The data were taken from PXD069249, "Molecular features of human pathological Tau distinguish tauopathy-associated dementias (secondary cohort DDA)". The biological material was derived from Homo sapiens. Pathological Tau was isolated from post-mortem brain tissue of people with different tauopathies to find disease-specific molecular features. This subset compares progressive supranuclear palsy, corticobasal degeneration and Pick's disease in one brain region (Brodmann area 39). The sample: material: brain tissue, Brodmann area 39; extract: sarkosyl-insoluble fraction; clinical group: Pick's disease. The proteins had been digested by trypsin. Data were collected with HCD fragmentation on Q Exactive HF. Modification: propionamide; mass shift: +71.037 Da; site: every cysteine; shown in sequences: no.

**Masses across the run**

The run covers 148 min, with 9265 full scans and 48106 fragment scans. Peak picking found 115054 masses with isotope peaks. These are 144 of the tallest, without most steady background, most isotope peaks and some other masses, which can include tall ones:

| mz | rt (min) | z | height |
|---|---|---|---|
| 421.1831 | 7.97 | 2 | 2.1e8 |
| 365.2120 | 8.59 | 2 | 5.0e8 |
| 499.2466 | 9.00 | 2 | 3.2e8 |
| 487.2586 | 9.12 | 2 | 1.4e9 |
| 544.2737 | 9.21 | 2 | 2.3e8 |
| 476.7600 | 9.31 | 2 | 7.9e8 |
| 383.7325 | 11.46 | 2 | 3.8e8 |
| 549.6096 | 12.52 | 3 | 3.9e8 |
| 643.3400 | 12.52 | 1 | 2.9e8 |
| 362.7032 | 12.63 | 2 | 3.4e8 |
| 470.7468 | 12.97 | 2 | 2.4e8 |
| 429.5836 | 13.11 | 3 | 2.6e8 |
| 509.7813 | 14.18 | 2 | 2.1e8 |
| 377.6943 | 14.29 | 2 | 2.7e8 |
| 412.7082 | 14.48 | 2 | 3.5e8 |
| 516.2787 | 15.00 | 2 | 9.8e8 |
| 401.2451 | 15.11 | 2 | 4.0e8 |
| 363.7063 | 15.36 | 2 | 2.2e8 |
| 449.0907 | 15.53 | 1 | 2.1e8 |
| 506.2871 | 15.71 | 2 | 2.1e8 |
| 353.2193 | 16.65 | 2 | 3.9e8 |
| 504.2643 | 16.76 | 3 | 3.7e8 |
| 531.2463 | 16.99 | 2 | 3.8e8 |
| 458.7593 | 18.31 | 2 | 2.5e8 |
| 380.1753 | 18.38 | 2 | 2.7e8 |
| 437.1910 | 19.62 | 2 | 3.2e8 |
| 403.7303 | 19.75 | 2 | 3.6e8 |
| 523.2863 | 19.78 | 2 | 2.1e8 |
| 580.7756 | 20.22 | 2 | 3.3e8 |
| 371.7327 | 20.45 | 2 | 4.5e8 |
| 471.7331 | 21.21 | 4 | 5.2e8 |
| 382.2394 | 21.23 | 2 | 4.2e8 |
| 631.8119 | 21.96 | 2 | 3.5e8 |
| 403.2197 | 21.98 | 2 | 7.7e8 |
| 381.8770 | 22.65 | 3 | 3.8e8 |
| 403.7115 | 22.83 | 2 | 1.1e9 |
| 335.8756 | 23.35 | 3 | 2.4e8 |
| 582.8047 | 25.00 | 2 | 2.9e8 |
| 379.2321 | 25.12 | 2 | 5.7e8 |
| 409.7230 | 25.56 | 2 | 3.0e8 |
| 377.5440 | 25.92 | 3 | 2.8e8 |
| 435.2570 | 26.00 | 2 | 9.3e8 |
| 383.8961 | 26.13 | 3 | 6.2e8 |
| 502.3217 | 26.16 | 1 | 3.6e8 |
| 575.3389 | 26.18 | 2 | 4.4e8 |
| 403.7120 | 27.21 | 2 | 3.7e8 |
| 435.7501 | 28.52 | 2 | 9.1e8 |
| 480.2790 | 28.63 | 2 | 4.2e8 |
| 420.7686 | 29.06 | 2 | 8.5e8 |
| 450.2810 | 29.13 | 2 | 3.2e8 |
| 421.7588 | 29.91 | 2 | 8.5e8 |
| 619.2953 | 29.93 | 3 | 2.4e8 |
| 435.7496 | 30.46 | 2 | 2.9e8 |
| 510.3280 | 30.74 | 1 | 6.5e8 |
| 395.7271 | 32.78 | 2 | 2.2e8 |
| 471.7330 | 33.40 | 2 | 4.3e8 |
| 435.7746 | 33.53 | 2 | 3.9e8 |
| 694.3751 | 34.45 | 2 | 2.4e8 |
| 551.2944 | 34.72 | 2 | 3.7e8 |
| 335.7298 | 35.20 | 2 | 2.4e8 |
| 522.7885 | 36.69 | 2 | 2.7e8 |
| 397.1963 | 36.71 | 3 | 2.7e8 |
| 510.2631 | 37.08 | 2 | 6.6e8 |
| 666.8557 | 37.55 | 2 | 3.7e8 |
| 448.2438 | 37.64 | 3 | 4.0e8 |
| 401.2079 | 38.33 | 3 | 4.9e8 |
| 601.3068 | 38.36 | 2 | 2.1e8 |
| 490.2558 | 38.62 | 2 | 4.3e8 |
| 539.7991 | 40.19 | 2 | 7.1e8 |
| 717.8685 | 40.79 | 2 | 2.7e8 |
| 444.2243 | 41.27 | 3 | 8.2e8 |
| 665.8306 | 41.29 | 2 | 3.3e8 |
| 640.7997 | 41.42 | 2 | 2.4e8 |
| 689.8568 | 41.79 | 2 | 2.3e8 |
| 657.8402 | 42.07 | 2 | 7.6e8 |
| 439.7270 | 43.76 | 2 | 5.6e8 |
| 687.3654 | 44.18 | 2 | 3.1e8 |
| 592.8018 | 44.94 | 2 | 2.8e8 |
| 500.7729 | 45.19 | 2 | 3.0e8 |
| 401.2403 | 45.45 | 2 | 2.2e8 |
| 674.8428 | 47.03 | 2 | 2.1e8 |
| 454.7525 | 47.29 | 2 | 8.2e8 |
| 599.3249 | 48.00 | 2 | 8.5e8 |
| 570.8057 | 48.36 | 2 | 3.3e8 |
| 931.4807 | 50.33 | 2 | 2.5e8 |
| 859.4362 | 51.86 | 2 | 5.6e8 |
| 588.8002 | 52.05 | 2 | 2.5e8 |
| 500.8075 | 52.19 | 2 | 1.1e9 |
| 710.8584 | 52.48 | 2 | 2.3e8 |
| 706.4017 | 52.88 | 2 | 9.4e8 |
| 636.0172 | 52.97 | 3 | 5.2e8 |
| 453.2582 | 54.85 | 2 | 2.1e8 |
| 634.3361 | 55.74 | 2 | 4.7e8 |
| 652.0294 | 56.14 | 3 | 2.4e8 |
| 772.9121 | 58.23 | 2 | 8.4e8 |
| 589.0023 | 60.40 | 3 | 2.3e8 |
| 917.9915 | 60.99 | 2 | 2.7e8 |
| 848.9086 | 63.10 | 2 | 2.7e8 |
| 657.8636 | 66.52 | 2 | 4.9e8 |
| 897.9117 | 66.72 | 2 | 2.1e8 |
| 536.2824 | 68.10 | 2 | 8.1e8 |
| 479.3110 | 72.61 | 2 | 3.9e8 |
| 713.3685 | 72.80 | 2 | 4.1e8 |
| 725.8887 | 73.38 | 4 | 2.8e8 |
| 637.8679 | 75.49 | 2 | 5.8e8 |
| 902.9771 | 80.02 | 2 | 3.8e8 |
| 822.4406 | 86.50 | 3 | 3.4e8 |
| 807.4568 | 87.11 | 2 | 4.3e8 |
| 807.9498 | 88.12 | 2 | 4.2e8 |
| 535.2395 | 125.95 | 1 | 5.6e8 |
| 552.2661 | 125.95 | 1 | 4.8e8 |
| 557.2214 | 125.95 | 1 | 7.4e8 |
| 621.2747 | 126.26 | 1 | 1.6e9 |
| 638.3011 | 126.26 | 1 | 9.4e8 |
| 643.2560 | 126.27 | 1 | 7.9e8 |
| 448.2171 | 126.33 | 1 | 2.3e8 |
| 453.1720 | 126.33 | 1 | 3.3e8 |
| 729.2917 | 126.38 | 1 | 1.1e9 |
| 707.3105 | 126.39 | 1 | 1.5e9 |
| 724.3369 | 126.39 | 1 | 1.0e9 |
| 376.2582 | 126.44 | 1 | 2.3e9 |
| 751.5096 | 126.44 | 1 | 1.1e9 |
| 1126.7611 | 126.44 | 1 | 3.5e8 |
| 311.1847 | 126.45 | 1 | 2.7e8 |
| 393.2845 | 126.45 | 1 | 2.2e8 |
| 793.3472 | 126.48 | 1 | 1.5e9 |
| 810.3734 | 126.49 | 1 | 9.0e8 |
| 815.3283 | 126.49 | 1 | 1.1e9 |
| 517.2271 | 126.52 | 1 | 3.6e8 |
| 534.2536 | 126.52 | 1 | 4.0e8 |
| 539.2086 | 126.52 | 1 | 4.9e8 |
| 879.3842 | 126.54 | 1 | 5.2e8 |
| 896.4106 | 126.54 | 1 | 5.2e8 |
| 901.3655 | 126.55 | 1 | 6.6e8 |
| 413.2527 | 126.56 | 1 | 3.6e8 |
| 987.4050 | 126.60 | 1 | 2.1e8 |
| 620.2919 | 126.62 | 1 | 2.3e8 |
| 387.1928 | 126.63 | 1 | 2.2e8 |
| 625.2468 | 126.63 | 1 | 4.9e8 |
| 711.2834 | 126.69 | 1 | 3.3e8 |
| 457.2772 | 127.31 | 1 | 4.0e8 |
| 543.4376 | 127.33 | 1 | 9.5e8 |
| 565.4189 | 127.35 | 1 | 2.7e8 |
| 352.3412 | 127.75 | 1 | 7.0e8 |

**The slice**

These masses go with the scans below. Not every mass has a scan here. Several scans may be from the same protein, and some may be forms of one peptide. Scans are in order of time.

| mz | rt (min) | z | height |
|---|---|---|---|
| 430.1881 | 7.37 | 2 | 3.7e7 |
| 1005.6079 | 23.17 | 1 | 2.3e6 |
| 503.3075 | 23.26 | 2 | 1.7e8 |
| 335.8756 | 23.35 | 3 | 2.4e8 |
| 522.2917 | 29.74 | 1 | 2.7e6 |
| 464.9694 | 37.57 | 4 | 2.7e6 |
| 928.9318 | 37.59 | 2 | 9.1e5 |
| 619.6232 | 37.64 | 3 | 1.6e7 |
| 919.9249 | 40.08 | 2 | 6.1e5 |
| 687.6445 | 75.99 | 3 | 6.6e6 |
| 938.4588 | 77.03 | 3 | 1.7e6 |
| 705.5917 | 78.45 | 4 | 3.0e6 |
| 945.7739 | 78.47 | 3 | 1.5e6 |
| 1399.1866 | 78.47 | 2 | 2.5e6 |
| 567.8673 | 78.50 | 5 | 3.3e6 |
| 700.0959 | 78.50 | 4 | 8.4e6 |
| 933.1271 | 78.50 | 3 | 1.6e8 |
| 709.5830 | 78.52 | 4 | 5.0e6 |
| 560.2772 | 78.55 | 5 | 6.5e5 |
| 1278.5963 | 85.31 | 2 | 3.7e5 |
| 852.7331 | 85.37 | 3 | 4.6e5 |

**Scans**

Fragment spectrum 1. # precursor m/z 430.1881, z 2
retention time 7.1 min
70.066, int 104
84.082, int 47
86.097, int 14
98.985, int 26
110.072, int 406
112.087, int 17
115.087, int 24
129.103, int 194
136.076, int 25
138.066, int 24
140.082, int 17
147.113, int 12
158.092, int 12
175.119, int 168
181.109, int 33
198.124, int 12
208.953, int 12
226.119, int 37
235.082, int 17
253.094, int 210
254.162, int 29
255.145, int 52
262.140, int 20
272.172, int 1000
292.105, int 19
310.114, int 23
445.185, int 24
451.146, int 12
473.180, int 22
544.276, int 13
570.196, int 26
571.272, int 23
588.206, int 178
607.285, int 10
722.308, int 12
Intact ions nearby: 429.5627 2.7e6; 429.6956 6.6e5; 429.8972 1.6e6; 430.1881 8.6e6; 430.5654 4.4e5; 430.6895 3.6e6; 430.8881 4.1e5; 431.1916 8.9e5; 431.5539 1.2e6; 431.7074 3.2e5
Peak assignments: y1 +R at 175.119, y2 +P at 272.172, y5 +GYD at 607.285, y6 +N(+0.98) at 722.308, b2 +HN(+0.98) at 253.094, b3 +G at 310.114, b4 +Y at 473.180, b5 +D at 588.206, y1-NH3 at 158.092, y2-H2O at 254.162, y2-NH3 at 255.145, b2-H2O at 235.082, b3-H2O at 292.105, b5-H2O at 570.196, a4 at 445.185, N(+0.98)GYD internal at 451.146, P immonium at 70.066, H immonium at 110.072, R-NH3 immonium at 112.087, Y immonium at 136.076
Candidates: {"HN(+0.98)GYDPR": 0.99}
From: Creatine kinase U-type, mitochondrial (CKMT1A, P12532) (or a close relative)

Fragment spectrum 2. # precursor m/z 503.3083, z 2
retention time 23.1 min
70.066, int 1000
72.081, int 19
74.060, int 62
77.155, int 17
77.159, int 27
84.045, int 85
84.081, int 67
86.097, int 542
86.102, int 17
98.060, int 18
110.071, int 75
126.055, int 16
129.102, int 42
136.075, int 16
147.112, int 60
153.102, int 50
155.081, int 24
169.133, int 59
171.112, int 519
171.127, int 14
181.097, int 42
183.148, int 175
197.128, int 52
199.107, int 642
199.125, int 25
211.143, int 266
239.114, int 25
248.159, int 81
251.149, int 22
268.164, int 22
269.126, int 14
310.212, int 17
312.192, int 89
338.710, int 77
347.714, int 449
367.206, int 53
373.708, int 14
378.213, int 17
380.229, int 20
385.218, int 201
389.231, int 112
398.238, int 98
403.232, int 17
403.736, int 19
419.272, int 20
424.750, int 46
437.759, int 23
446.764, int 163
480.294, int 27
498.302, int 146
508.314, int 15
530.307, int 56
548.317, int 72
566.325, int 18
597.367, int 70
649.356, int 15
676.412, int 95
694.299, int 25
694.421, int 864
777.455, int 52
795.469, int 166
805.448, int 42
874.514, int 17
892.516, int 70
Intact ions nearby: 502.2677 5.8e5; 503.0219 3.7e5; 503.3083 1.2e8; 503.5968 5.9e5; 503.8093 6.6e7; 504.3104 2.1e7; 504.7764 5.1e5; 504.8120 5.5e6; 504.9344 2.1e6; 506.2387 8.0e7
Peak assignments: y1 +K at 147.112, y2 +T at 248.159, y3 +H at 385.218, y4 +I at 498.302, y5 +V at 597.367, y6 +P at 694.421, y6^2 at 347.714, y7 +T at 795.469, y7^2 at 398.238, y8 +P at 892.516, y8^2 at 446.764, b2 +IP at 211.143, b3 +T at 312.192, b5 +PV at 508.314, y1-H2O at 129.102, y3-H2O at 367.206, y4-H2O at 480.294, y6-H2O at 676.412, y6-H2O^2 at 338.710, y7-H2O at 777.455, y7-H2O^2 at 389.231, y8-H2O at 874.514, y8-H2O^2 at 437.759, a2 at 183.148, PV-CO internal at 169.133, PT-CO internal at 171.112, PT-H2O internal at 181.097, PV internal at 197.128, PT internal at 199.107, HT internal at 239.114, IH internal at 251.149, PVI internal at 310.212, PVIHT internal at 548.317, P immonium at 70.066, V immonium at 72.081, T immonium at 74.060, K-NH3 immonium at 84.081, L/I immonium at 86.097, H immonium at 110.071
Candidates: {"IPTPVIHTK": 0.99}
From: Creatine kinase U-type, mitochondrial (CKMT1A, P12532)

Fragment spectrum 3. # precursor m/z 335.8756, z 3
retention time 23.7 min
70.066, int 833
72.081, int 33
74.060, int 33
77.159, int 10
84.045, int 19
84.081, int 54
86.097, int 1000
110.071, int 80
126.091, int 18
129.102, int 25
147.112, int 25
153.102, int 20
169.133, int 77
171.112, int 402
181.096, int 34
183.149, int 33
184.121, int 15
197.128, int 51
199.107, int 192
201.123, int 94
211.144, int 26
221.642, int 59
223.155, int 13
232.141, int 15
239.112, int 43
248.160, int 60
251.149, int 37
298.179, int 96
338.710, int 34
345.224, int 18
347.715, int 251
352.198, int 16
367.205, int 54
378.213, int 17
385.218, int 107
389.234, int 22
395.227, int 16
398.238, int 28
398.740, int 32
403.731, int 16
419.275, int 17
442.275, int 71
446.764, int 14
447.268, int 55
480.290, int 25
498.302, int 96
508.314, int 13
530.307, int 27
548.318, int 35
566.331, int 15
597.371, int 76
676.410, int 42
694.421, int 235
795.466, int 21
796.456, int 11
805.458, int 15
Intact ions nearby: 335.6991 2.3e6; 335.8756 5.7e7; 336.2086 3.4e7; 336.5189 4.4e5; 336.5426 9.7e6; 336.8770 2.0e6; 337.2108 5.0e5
The same neutral mass as scan 2, in a different charge state. The peaks in common include that scan's y3, y4, y5, y6, y6^2, y7, y7^2 and y8^2.
Peak assignments: y1 +K at 147.112, y1^2 at 74.060, y2 +T at 248.160, y3 +H at 385.218, y4 +I at 498.302, y5 +V at 597.371, y6 +P at 694.421, y6^2 at 347.715, y7 +T at 795.466, y7^2 at 398.238, y8^2 +P at 446.764, y8^3 at 298.179, b2 +IP at 211.144, b5 +TPV at 508.314, y1-H2O at 129.102, y3-H2O at 367.205, y4-H2O at 480.290, y6-H2O at 676.410, y6-H2O^2 at 338.710, y7-H2O^2 at 389.234, a2 at 183.149, PV-CO internal at 169.133, PT-CO internal at 171.112, PT-H2O internal at 181.096, PV internal at 197.128, PT internal at 199.107, IH-CO internal at 223.155, HT internal at 239.112, IH internal at 251.149, IHT internal at 352.198, PTPV internal at 395.227, PVIH internal at 447.268, PVIHT internal at 548.318, P immonium at 70.066, V immonium at 72.081, K-NH3 immonium at 84.081, L/I immonium at 86.097, H immonium at 110.071
Candidates: {"IPTPVIHTK": 0.99}
From: Creatine kinase U-type, mitochondrial (CKMT1A, P12532)

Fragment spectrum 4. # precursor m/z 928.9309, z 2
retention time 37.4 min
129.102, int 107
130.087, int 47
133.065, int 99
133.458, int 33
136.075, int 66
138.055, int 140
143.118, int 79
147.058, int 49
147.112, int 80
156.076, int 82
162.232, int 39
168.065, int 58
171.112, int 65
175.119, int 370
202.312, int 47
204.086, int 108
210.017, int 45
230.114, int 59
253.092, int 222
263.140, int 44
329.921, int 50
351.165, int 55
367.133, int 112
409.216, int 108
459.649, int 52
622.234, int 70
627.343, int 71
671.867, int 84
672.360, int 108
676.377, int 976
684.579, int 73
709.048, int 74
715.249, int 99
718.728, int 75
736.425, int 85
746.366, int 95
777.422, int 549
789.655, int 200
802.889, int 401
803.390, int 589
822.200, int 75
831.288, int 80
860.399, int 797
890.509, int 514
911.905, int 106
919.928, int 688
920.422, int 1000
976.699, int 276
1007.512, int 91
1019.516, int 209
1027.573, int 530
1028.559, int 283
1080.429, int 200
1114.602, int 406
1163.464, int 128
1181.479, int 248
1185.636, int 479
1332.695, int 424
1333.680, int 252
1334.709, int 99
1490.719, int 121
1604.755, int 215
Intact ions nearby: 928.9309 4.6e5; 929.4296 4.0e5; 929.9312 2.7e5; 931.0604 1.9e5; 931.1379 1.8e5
Peak assignments: y1 +R at 175.119, y3 +YA at 409.216, y6 +PAV at 676.377, y7 +T at 777.422, y8 +L at 890.509, y9 +H at 1027.573, y10 +S at 1114.602, y11 +A at 1185.636, y13 +CM at 1490.719, y14 +N at 1604.755, y14^2 at 802.889, y15^2 +N(+0.98) at 860.399, b2 +HN(+0.98) at 253.092, b3 +N at 367.133, b9 at 1080.429, b10 +T at 1181.479, b10-H2O at 1163.464, prec-H2O^2 at 919.928, prec-NH3^2 at 920.422, AV-CO internal at 143.118, AV internal at 171.112, VY internal at 263.140, Y immonium at 136.075, y14^2 M+1 at 803.390
Candidates: {"HN(+0.98)NCMASHLTPAVYAR": 0.99}
From: Creatine kinase U-type, mitochondrial (CKMT1A, P12532)

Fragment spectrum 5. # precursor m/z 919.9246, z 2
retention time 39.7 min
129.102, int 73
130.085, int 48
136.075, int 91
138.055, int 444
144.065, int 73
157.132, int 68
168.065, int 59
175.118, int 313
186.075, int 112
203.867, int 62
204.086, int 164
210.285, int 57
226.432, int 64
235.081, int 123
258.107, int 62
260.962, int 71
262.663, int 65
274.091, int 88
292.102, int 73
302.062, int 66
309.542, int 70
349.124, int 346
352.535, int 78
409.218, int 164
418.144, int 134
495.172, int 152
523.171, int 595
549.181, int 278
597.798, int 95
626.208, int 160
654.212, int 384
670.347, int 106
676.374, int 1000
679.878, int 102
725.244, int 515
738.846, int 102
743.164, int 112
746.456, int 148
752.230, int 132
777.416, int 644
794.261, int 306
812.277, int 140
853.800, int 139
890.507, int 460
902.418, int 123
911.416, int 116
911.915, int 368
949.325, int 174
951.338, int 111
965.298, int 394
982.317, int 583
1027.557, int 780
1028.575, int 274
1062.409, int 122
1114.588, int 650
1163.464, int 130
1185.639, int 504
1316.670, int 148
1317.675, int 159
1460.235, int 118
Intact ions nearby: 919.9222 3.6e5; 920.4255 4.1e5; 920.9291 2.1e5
Against scan 4, this peptide measures about 18.01 Da lighter. Recurring here: that scan's y1, y3, y6, y7, y8, y9, y10 and y11. Moved by the same mass: that scan's b2 to 235.081, b3 to 349.124, b9 to 1062.409, b10 to 1163.464.
Peak assignments: y1 +R at 175.118, y3 +YA at 409.218, y6 +PAV at 676.374, y7 +T at 777.416, y8 +L at 890.507, y9 +H at 1027.557, y10 +S at 1114.588, y11 +A at 1185.639, y12 +M at 1316.670, b2 +HN(-17.03) at 235.081, b3 +N at 349.124, b4 +C at 523.171, b5 +M at 654.212, b6 +A at 725.244, b7 +S at 812.277, b8 +H at 949.325, b9 +L at 1062.409, b10 +T at 1163.464, b7-H2O at 794.261, a4 at 495.172, prec-NH3^2 at 911.416, Y immonium at 136.075, y12 M+1 at 1317.675
Candidates: {"HN(-17.03)NCMASHLTPAVYAR": 0.60, "HNN(-17.03)CMASHLTPAVYAR": 0.15}
The fragments leave the site open.
From: Creatine kinase U-type, mitochondrial (CKMT1A, P12532), if the peptide is right

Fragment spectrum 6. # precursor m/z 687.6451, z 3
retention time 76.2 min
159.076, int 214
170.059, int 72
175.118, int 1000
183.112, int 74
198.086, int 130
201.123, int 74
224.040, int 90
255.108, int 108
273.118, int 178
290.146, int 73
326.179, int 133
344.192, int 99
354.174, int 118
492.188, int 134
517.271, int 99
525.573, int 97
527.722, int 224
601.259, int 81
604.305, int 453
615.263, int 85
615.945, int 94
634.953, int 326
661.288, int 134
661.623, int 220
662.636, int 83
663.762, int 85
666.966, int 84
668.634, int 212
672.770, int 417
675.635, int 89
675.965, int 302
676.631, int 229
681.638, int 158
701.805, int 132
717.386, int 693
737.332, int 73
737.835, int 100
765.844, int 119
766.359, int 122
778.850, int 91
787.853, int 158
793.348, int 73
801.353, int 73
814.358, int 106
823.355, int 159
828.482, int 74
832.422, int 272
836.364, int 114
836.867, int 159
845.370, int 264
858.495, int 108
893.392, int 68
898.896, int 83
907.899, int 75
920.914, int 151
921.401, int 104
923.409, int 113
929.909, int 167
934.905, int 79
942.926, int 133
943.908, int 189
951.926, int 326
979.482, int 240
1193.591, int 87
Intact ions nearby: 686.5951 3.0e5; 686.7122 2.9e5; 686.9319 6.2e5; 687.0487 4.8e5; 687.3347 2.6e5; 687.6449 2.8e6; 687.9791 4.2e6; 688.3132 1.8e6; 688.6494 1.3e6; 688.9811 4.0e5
Peak assignments: no assignments
Candidates: unidentified

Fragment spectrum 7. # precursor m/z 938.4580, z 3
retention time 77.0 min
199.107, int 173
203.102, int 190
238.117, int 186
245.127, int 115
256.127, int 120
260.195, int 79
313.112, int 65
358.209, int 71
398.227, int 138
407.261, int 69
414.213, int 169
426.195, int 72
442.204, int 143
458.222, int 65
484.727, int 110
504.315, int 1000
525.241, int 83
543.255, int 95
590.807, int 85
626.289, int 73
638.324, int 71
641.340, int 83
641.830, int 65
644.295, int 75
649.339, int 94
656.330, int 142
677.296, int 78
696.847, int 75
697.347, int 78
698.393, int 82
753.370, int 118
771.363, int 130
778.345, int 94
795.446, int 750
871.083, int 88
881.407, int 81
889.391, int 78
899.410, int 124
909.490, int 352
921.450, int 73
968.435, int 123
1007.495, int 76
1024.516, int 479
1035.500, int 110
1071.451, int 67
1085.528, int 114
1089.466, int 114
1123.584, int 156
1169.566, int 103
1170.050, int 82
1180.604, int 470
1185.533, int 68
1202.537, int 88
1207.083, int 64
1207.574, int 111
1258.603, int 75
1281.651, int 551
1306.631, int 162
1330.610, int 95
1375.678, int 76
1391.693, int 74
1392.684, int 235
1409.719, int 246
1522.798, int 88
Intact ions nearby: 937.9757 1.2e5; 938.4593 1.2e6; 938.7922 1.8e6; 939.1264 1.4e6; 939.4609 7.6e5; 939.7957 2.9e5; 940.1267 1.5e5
Peak assignments: no assignments
Candidates: unidentified

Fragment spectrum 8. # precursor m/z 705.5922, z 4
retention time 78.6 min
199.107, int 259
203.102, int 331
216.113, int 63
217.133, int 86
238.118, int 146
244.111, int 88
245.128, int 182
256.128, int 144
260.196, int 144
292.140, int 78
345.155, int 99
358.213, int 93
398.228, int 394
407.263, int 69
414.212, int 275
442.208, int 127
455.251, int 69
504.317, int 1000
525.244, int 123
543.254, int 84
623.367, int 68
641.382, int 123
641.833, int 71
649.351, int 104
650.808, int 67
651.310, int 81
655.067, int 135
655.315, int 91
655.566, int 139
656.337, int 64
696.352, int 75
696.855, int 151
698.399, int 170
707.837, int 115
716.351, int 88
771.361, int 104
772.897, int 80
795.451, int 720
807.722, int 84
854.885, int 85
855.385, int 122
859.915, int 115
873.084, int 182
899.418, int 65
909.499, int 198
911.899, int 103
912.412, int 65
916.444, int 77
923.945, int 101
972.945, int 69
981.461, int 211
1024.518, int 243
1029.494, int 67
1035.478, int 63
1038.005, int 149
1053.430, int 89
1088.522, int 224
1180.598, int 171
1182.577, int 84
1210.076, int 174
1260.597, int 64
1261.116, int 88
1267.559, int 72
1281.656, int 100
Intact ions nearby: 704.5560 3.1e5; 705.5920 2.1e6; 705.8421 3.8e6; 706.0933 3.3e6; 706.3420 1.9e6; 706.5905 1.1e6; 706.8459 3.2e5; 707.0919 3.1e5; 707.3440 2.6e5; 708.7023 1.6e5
Peak assignments: no assignments
Candidates: no peptide assigned

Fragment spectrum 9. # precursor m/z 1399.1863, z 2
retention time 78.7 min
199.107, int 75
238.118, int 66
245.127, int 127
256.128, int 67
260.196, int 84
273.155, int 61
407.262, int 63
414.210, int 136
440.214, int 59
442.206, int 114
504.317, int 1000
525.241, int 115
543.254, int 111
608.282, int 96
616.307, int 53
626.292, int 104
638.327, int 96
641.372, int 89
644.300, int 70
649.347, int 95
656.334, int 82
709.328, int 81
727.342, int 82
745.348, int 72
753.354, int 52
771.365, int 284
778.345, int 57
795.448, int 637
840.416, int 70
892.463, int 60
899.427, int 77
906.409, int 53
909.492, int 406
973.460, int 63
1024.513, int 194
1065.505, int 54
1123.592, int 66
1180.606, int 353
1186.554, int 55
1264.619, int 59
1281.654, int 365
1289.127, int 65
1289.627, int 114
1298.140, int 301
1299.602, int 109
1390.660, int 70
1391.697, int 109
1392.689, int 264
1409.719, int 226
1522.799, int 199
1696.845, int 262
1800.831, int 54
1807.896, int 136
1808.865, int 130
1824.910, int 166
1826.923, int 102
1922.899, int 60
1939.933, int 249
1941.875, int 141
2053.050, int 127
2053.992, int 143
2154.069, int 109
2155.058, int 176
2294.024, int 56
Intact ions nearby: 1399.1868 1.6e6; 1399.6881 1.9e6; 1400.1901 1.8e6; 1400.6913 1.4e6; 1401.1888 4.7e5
Peak assignments: y2 +IK at 260.196, y3 +F at 407.262, y4 +P at 504.317, y5 +H at 641.372, y7 +PG at 795.448, y8 +N at 909.492, y9 +D at 1024.513, y10 +V at 1123.592, y11 +G at 1180.606, y12 +T at 1281.654, y13 +Q at 1409.719, y14 +I at 1522.799, y15 +C at 1696.845, y16 +Q at 1824.910, y17 +D at 1939.933, y19 +TL at 2154.069, y23^2 at 1298.140, b6 at 644.300, b7 +T at 745.348, b9 +LD at 973.460, b21 at 2294.024, y8-NH3 at 892.463, y12-NH3 at 1264.619, y13-H2O at 1391.697, y13-NH3 at 1392.689, y16-NH3 at 1807.896, y17-NH3 at 1922.899, y23-H2O^2 at 1289.127, y23-NH3^2 at 1289.627, b5-H2O at 440.214, b6-H2O at 626.292, b7-H2O at 727.342, b8-H2O at 840.416, a6 at 616.307, prec-NH3^2 at 1390.660, TP internal at 199.107, PTG-H2O internal at 238.118, PF internal at 245.127, PTG internal at 256.128, PTGW internal at 442.206, PTGWT internal at 543.254, PGHPFI internal at 649.347, PTGWTL internal at 656.334, y19 M+1 at 2155.058
Candidates: {"TTPTGWTLDQCIQTGVDNPGHPFIK": 0.99}
From: Creatine kinase U-type, mitochondrial (CKMT1A, P12532)

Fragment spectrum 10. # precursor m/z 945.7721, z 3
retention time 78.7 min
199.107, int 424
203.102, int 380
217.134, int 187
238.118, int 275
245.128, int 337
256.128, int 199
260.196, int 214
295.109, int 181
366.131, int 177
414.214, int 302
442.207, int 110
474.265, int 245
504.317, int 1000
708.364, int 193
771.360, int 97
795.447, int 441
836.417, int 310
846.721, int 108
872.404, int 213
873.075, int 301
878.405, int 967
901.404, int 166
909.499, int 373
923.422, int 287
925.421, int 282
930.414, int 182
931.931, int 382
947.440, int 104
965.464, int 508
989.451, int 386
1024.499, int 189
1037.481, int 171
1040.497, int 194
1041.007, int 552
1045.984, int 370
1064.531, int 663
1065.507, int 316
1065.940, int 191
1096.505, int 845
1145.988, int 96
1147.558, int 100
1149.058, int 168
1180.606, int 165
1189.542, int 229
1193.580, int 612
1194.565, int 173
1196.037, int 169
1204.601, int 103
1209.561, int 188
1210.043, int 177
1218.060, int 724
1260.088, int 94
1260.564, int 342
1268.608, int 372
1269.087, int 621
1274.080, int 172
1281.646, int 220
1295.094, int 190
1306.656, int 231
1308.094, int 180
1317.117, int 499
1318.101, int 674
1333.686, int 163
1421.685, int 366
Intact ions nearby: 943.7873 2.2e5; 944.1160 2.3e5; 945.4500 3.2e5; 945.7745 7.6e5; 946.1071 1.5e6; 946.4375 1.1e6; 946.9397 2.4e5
Relative to scan 9, this peptide measures about 37.94 Da heavier. Recurring here: scan 9's y2, y4, y7, y8, y11 and y12. Moved by the same mass, divided by the ion's charge: scan 9's y23^2 to 1317.117.
Peak assignments: y2 +IK at 260.196, y4 +PF at 504.317, y7 +PGH at 795.447, y8 +N at 909.499, y11 +GVD at 1180.606, y12 +T at 1281.646, y17^2 at 989.451, y18^2 +L at 1045.984, y19^2 +T at 1096.505, y20^2 +W at 1189.542, y21^2 +G at 1218.060, y23^2 +PT at 1317.117, y23^3 at 878.405, b2 +TT at 203.102, y18-NH3^2 at 1037.481, y21-NH3^2 at 1209.561, y22-NH3^2 at 1260.088, y23-H2O^2 at 1308.094, PTG-H2O internal at 238.118, PTG internal at 256.128, PTGW internal at 442.207
Candidates: {"TTPTGWTLDQCIQTGVDNPGHPFIK and a calcium ion in place of two protons (+37.947 Da), position not fixed by the fragments": 0.90}
From: Creatine kinase U-type, mitochondrial (CKMT1A, P12532)

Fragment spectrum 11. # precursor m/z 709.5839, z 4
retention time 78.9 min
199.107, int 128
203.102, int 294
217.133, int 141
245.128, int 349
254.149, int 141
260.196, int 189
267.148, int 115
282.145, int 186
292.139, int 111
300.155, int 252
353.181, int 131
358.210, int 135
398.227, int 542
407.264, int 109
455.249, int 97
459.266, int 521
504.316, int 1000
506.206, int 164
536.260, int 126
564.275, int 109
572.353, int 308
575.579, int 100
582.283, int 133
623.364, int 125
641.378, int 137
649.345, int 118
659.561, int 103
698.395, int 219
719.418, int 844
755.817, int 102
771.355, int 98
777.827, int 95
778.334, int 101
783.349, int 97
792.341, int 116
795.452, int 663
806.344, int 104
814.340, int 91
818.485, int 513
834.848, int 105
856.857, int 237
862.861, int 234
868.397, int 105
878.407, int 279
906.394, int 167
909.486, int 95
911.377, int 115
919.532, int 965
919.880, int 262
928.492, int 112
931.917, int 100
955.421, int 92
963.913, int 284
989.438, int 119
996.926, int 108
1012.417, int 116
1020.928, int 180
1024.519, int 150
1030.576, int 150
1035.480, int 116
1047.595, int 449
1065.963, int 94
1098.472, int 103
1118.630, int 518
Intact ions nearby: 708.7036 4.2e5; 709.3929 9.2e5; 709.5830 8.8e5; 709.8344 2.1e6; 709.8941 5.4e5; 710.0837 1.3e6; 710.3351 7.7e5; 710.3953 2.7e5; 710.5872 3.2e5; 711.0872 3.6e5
Peak assignments: y2 +IK at 260.196, y3 +F at 407.264, y4 +P at 504.316, y5 +H at 641.378, y6 +G at 698.395, y7 +P at 795.452, y7^2 at 398.227, y8 +N at 909.486, y8^2 at 455.249, y9 +D at 1024.519, y17^2 at 989.438, y23^3 at 878.407, b2 +TT at 203.102, b3 +P at 300.155, b3-H2O at 282.145, PGH internal at 292.139, PFI internal at 358.210, PGHPF internal at 536.260, PGHPFI internal at 649.345
Candidates: {"TTPTGWTLDQCIQTGVDNPGHPFIK, carrying a calcium ion in place of two protons (+37.947 Da) at an undetermined site": 0.40}
From: Creatine kinase U-type, mitochondrial (CKMT1A, P12532), if the peptide is right

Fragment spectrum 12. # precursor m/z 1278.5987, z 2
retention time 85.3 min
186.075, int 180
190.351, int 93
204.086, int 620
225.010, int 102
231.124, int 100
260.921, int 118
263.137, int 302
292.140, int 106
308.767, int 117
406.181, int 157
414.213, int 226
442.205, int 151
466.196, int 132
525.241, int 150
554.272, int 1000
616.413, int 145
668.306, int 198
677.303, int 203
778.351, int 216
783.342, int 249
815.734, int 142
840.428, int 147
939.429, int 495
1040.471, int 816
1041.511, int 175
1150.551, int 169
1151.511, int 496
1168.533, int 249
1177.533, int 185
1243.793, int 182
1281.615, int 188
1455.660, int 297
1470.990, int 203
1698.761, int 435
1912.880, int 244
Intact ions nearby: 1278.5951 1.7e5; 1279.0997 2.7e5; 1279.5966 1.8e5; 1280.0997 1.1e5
Compared with scan 9, this peptide measures about 241.18 Da lighter. Moved by the same mass: scan 9's y4 to 263.137 (y2 here), y7 to 554.272 (y5 here), y8 to 668.306 (y6 here), y9 to 783.342 (y7 here), y11 to 939.429 (y9 here).
Peak assignments: y2 +PF at 263.137, y5 +PGH at 554.272, y6 +N at 668.306, y7 +D at 783.342, y9 +GV at 939.429, y10 +T at 1040.471, y11 +Q at 1168.533, y12 +I at 1281.615, y13 +C at 1455.660, y15 +DQ at 1698.761, y17 +TL at 1912.880, y21^2 at 1177.533, y11-NH3 at 1151.511, b8-H2O at 840.428, PGH internal at 292.140, NPGH internal at 406.181, PTGW internal at 442.205
Candidates: {"TTPTGWTLDQCIQTGVDNPGHPF": 0.99}
From: Creatine kinase U-type, mitochondrial (CKMT1A, P12532)

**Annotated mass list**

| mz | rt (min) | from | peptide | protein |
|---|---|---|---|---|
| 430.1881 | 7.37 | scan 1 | HN(+0.98)GYDPR | CKMT1A (or a close relative) |
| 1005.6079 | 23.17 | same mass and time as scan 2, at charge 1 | IPTPVIHTK | CKMT1A |
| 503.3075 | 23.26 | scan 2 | IPTPVIHTK | CKMT1A |
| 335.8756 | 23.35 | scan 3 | IPTPVIHTK | CKMT1A |
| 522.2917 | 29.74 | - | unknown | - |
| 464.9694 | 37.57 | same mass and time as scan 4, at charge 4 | HN(+0.98)NCMASHLTPAVYAR | CKMT1A |
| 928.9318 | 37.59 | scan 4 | HN(+0.98)NCMASHLTPAVYAR | CKMT1A |
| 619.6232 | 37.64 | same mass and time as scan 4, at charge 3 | HN(+0.98)NCMASHLTPAVYAR | CKMT1A |
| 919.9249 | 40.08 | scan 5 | HN(-17.03)NCMASHLTPAVYAR (uncertain) | CKMT1A, if the peptide is right |
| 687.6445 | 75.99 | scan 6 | unknown | - |
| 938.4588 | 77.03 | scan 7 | unknown | - |
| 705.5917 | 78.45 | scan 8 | unknown | - |
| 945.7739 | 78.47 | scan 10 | TTPTGWTLDQCIQTGVDNPGHPFIK with a calcium ion in place of two protons (+37.947 Da) (unlocalised) | CKMT1A |
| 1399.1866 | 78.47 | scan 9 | TTPTGWTLDQCIQTGVDNPGHPFIK | CKMT1A |
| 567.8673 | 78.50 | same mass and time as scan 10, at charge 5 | TTPTGWTLDQCIQTGVDNPGHPFIK + a calcium ion in place of two protons (+37.947 Da) (site open) | CKMT1A |
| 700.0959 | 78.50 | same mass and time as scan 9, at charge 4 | TTPTGWTLDQCIQTGVDNPGHPFIK | CKMT1A |
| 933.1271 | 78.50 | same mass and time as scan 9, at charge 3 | TTPTGWTLDQCIQTGVDNPGHPFIK | CKMT1A |
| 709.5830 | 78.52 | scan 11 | TTPTGWTLDQCIQTGVDNPGHPFIK and a calcium ion in place of two protons (+37.947 Da), position not fixed by the fragments (only a guess) | CKMT1A, if the peptide is right |
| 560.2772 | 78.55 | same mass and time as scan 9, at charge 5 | TTPTGWTLDQCIQTGVDNPGHPFIK | CKMT1A |
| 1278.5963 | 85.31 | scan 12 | TTPTGWTLDQCIQTGVDNPGHPF | CKMT1A |
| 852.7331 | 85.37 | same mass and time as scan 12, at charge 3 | TTPTGWTLDQCIQTGVDNPGHPF | CKMT1A |

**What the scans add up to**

- Scans 1, 2, 3, 4, 9, 10 and 12: 5 peptides of Creatine kinase U-type, mitochondrial (CKMT1A, P12532). These scans cover residues 59-74, 79-103, 130-136 and 408-416 of its 417 residues. 1 of the peptides could also come from a close relative. Scans 5 and 11 may belong here too.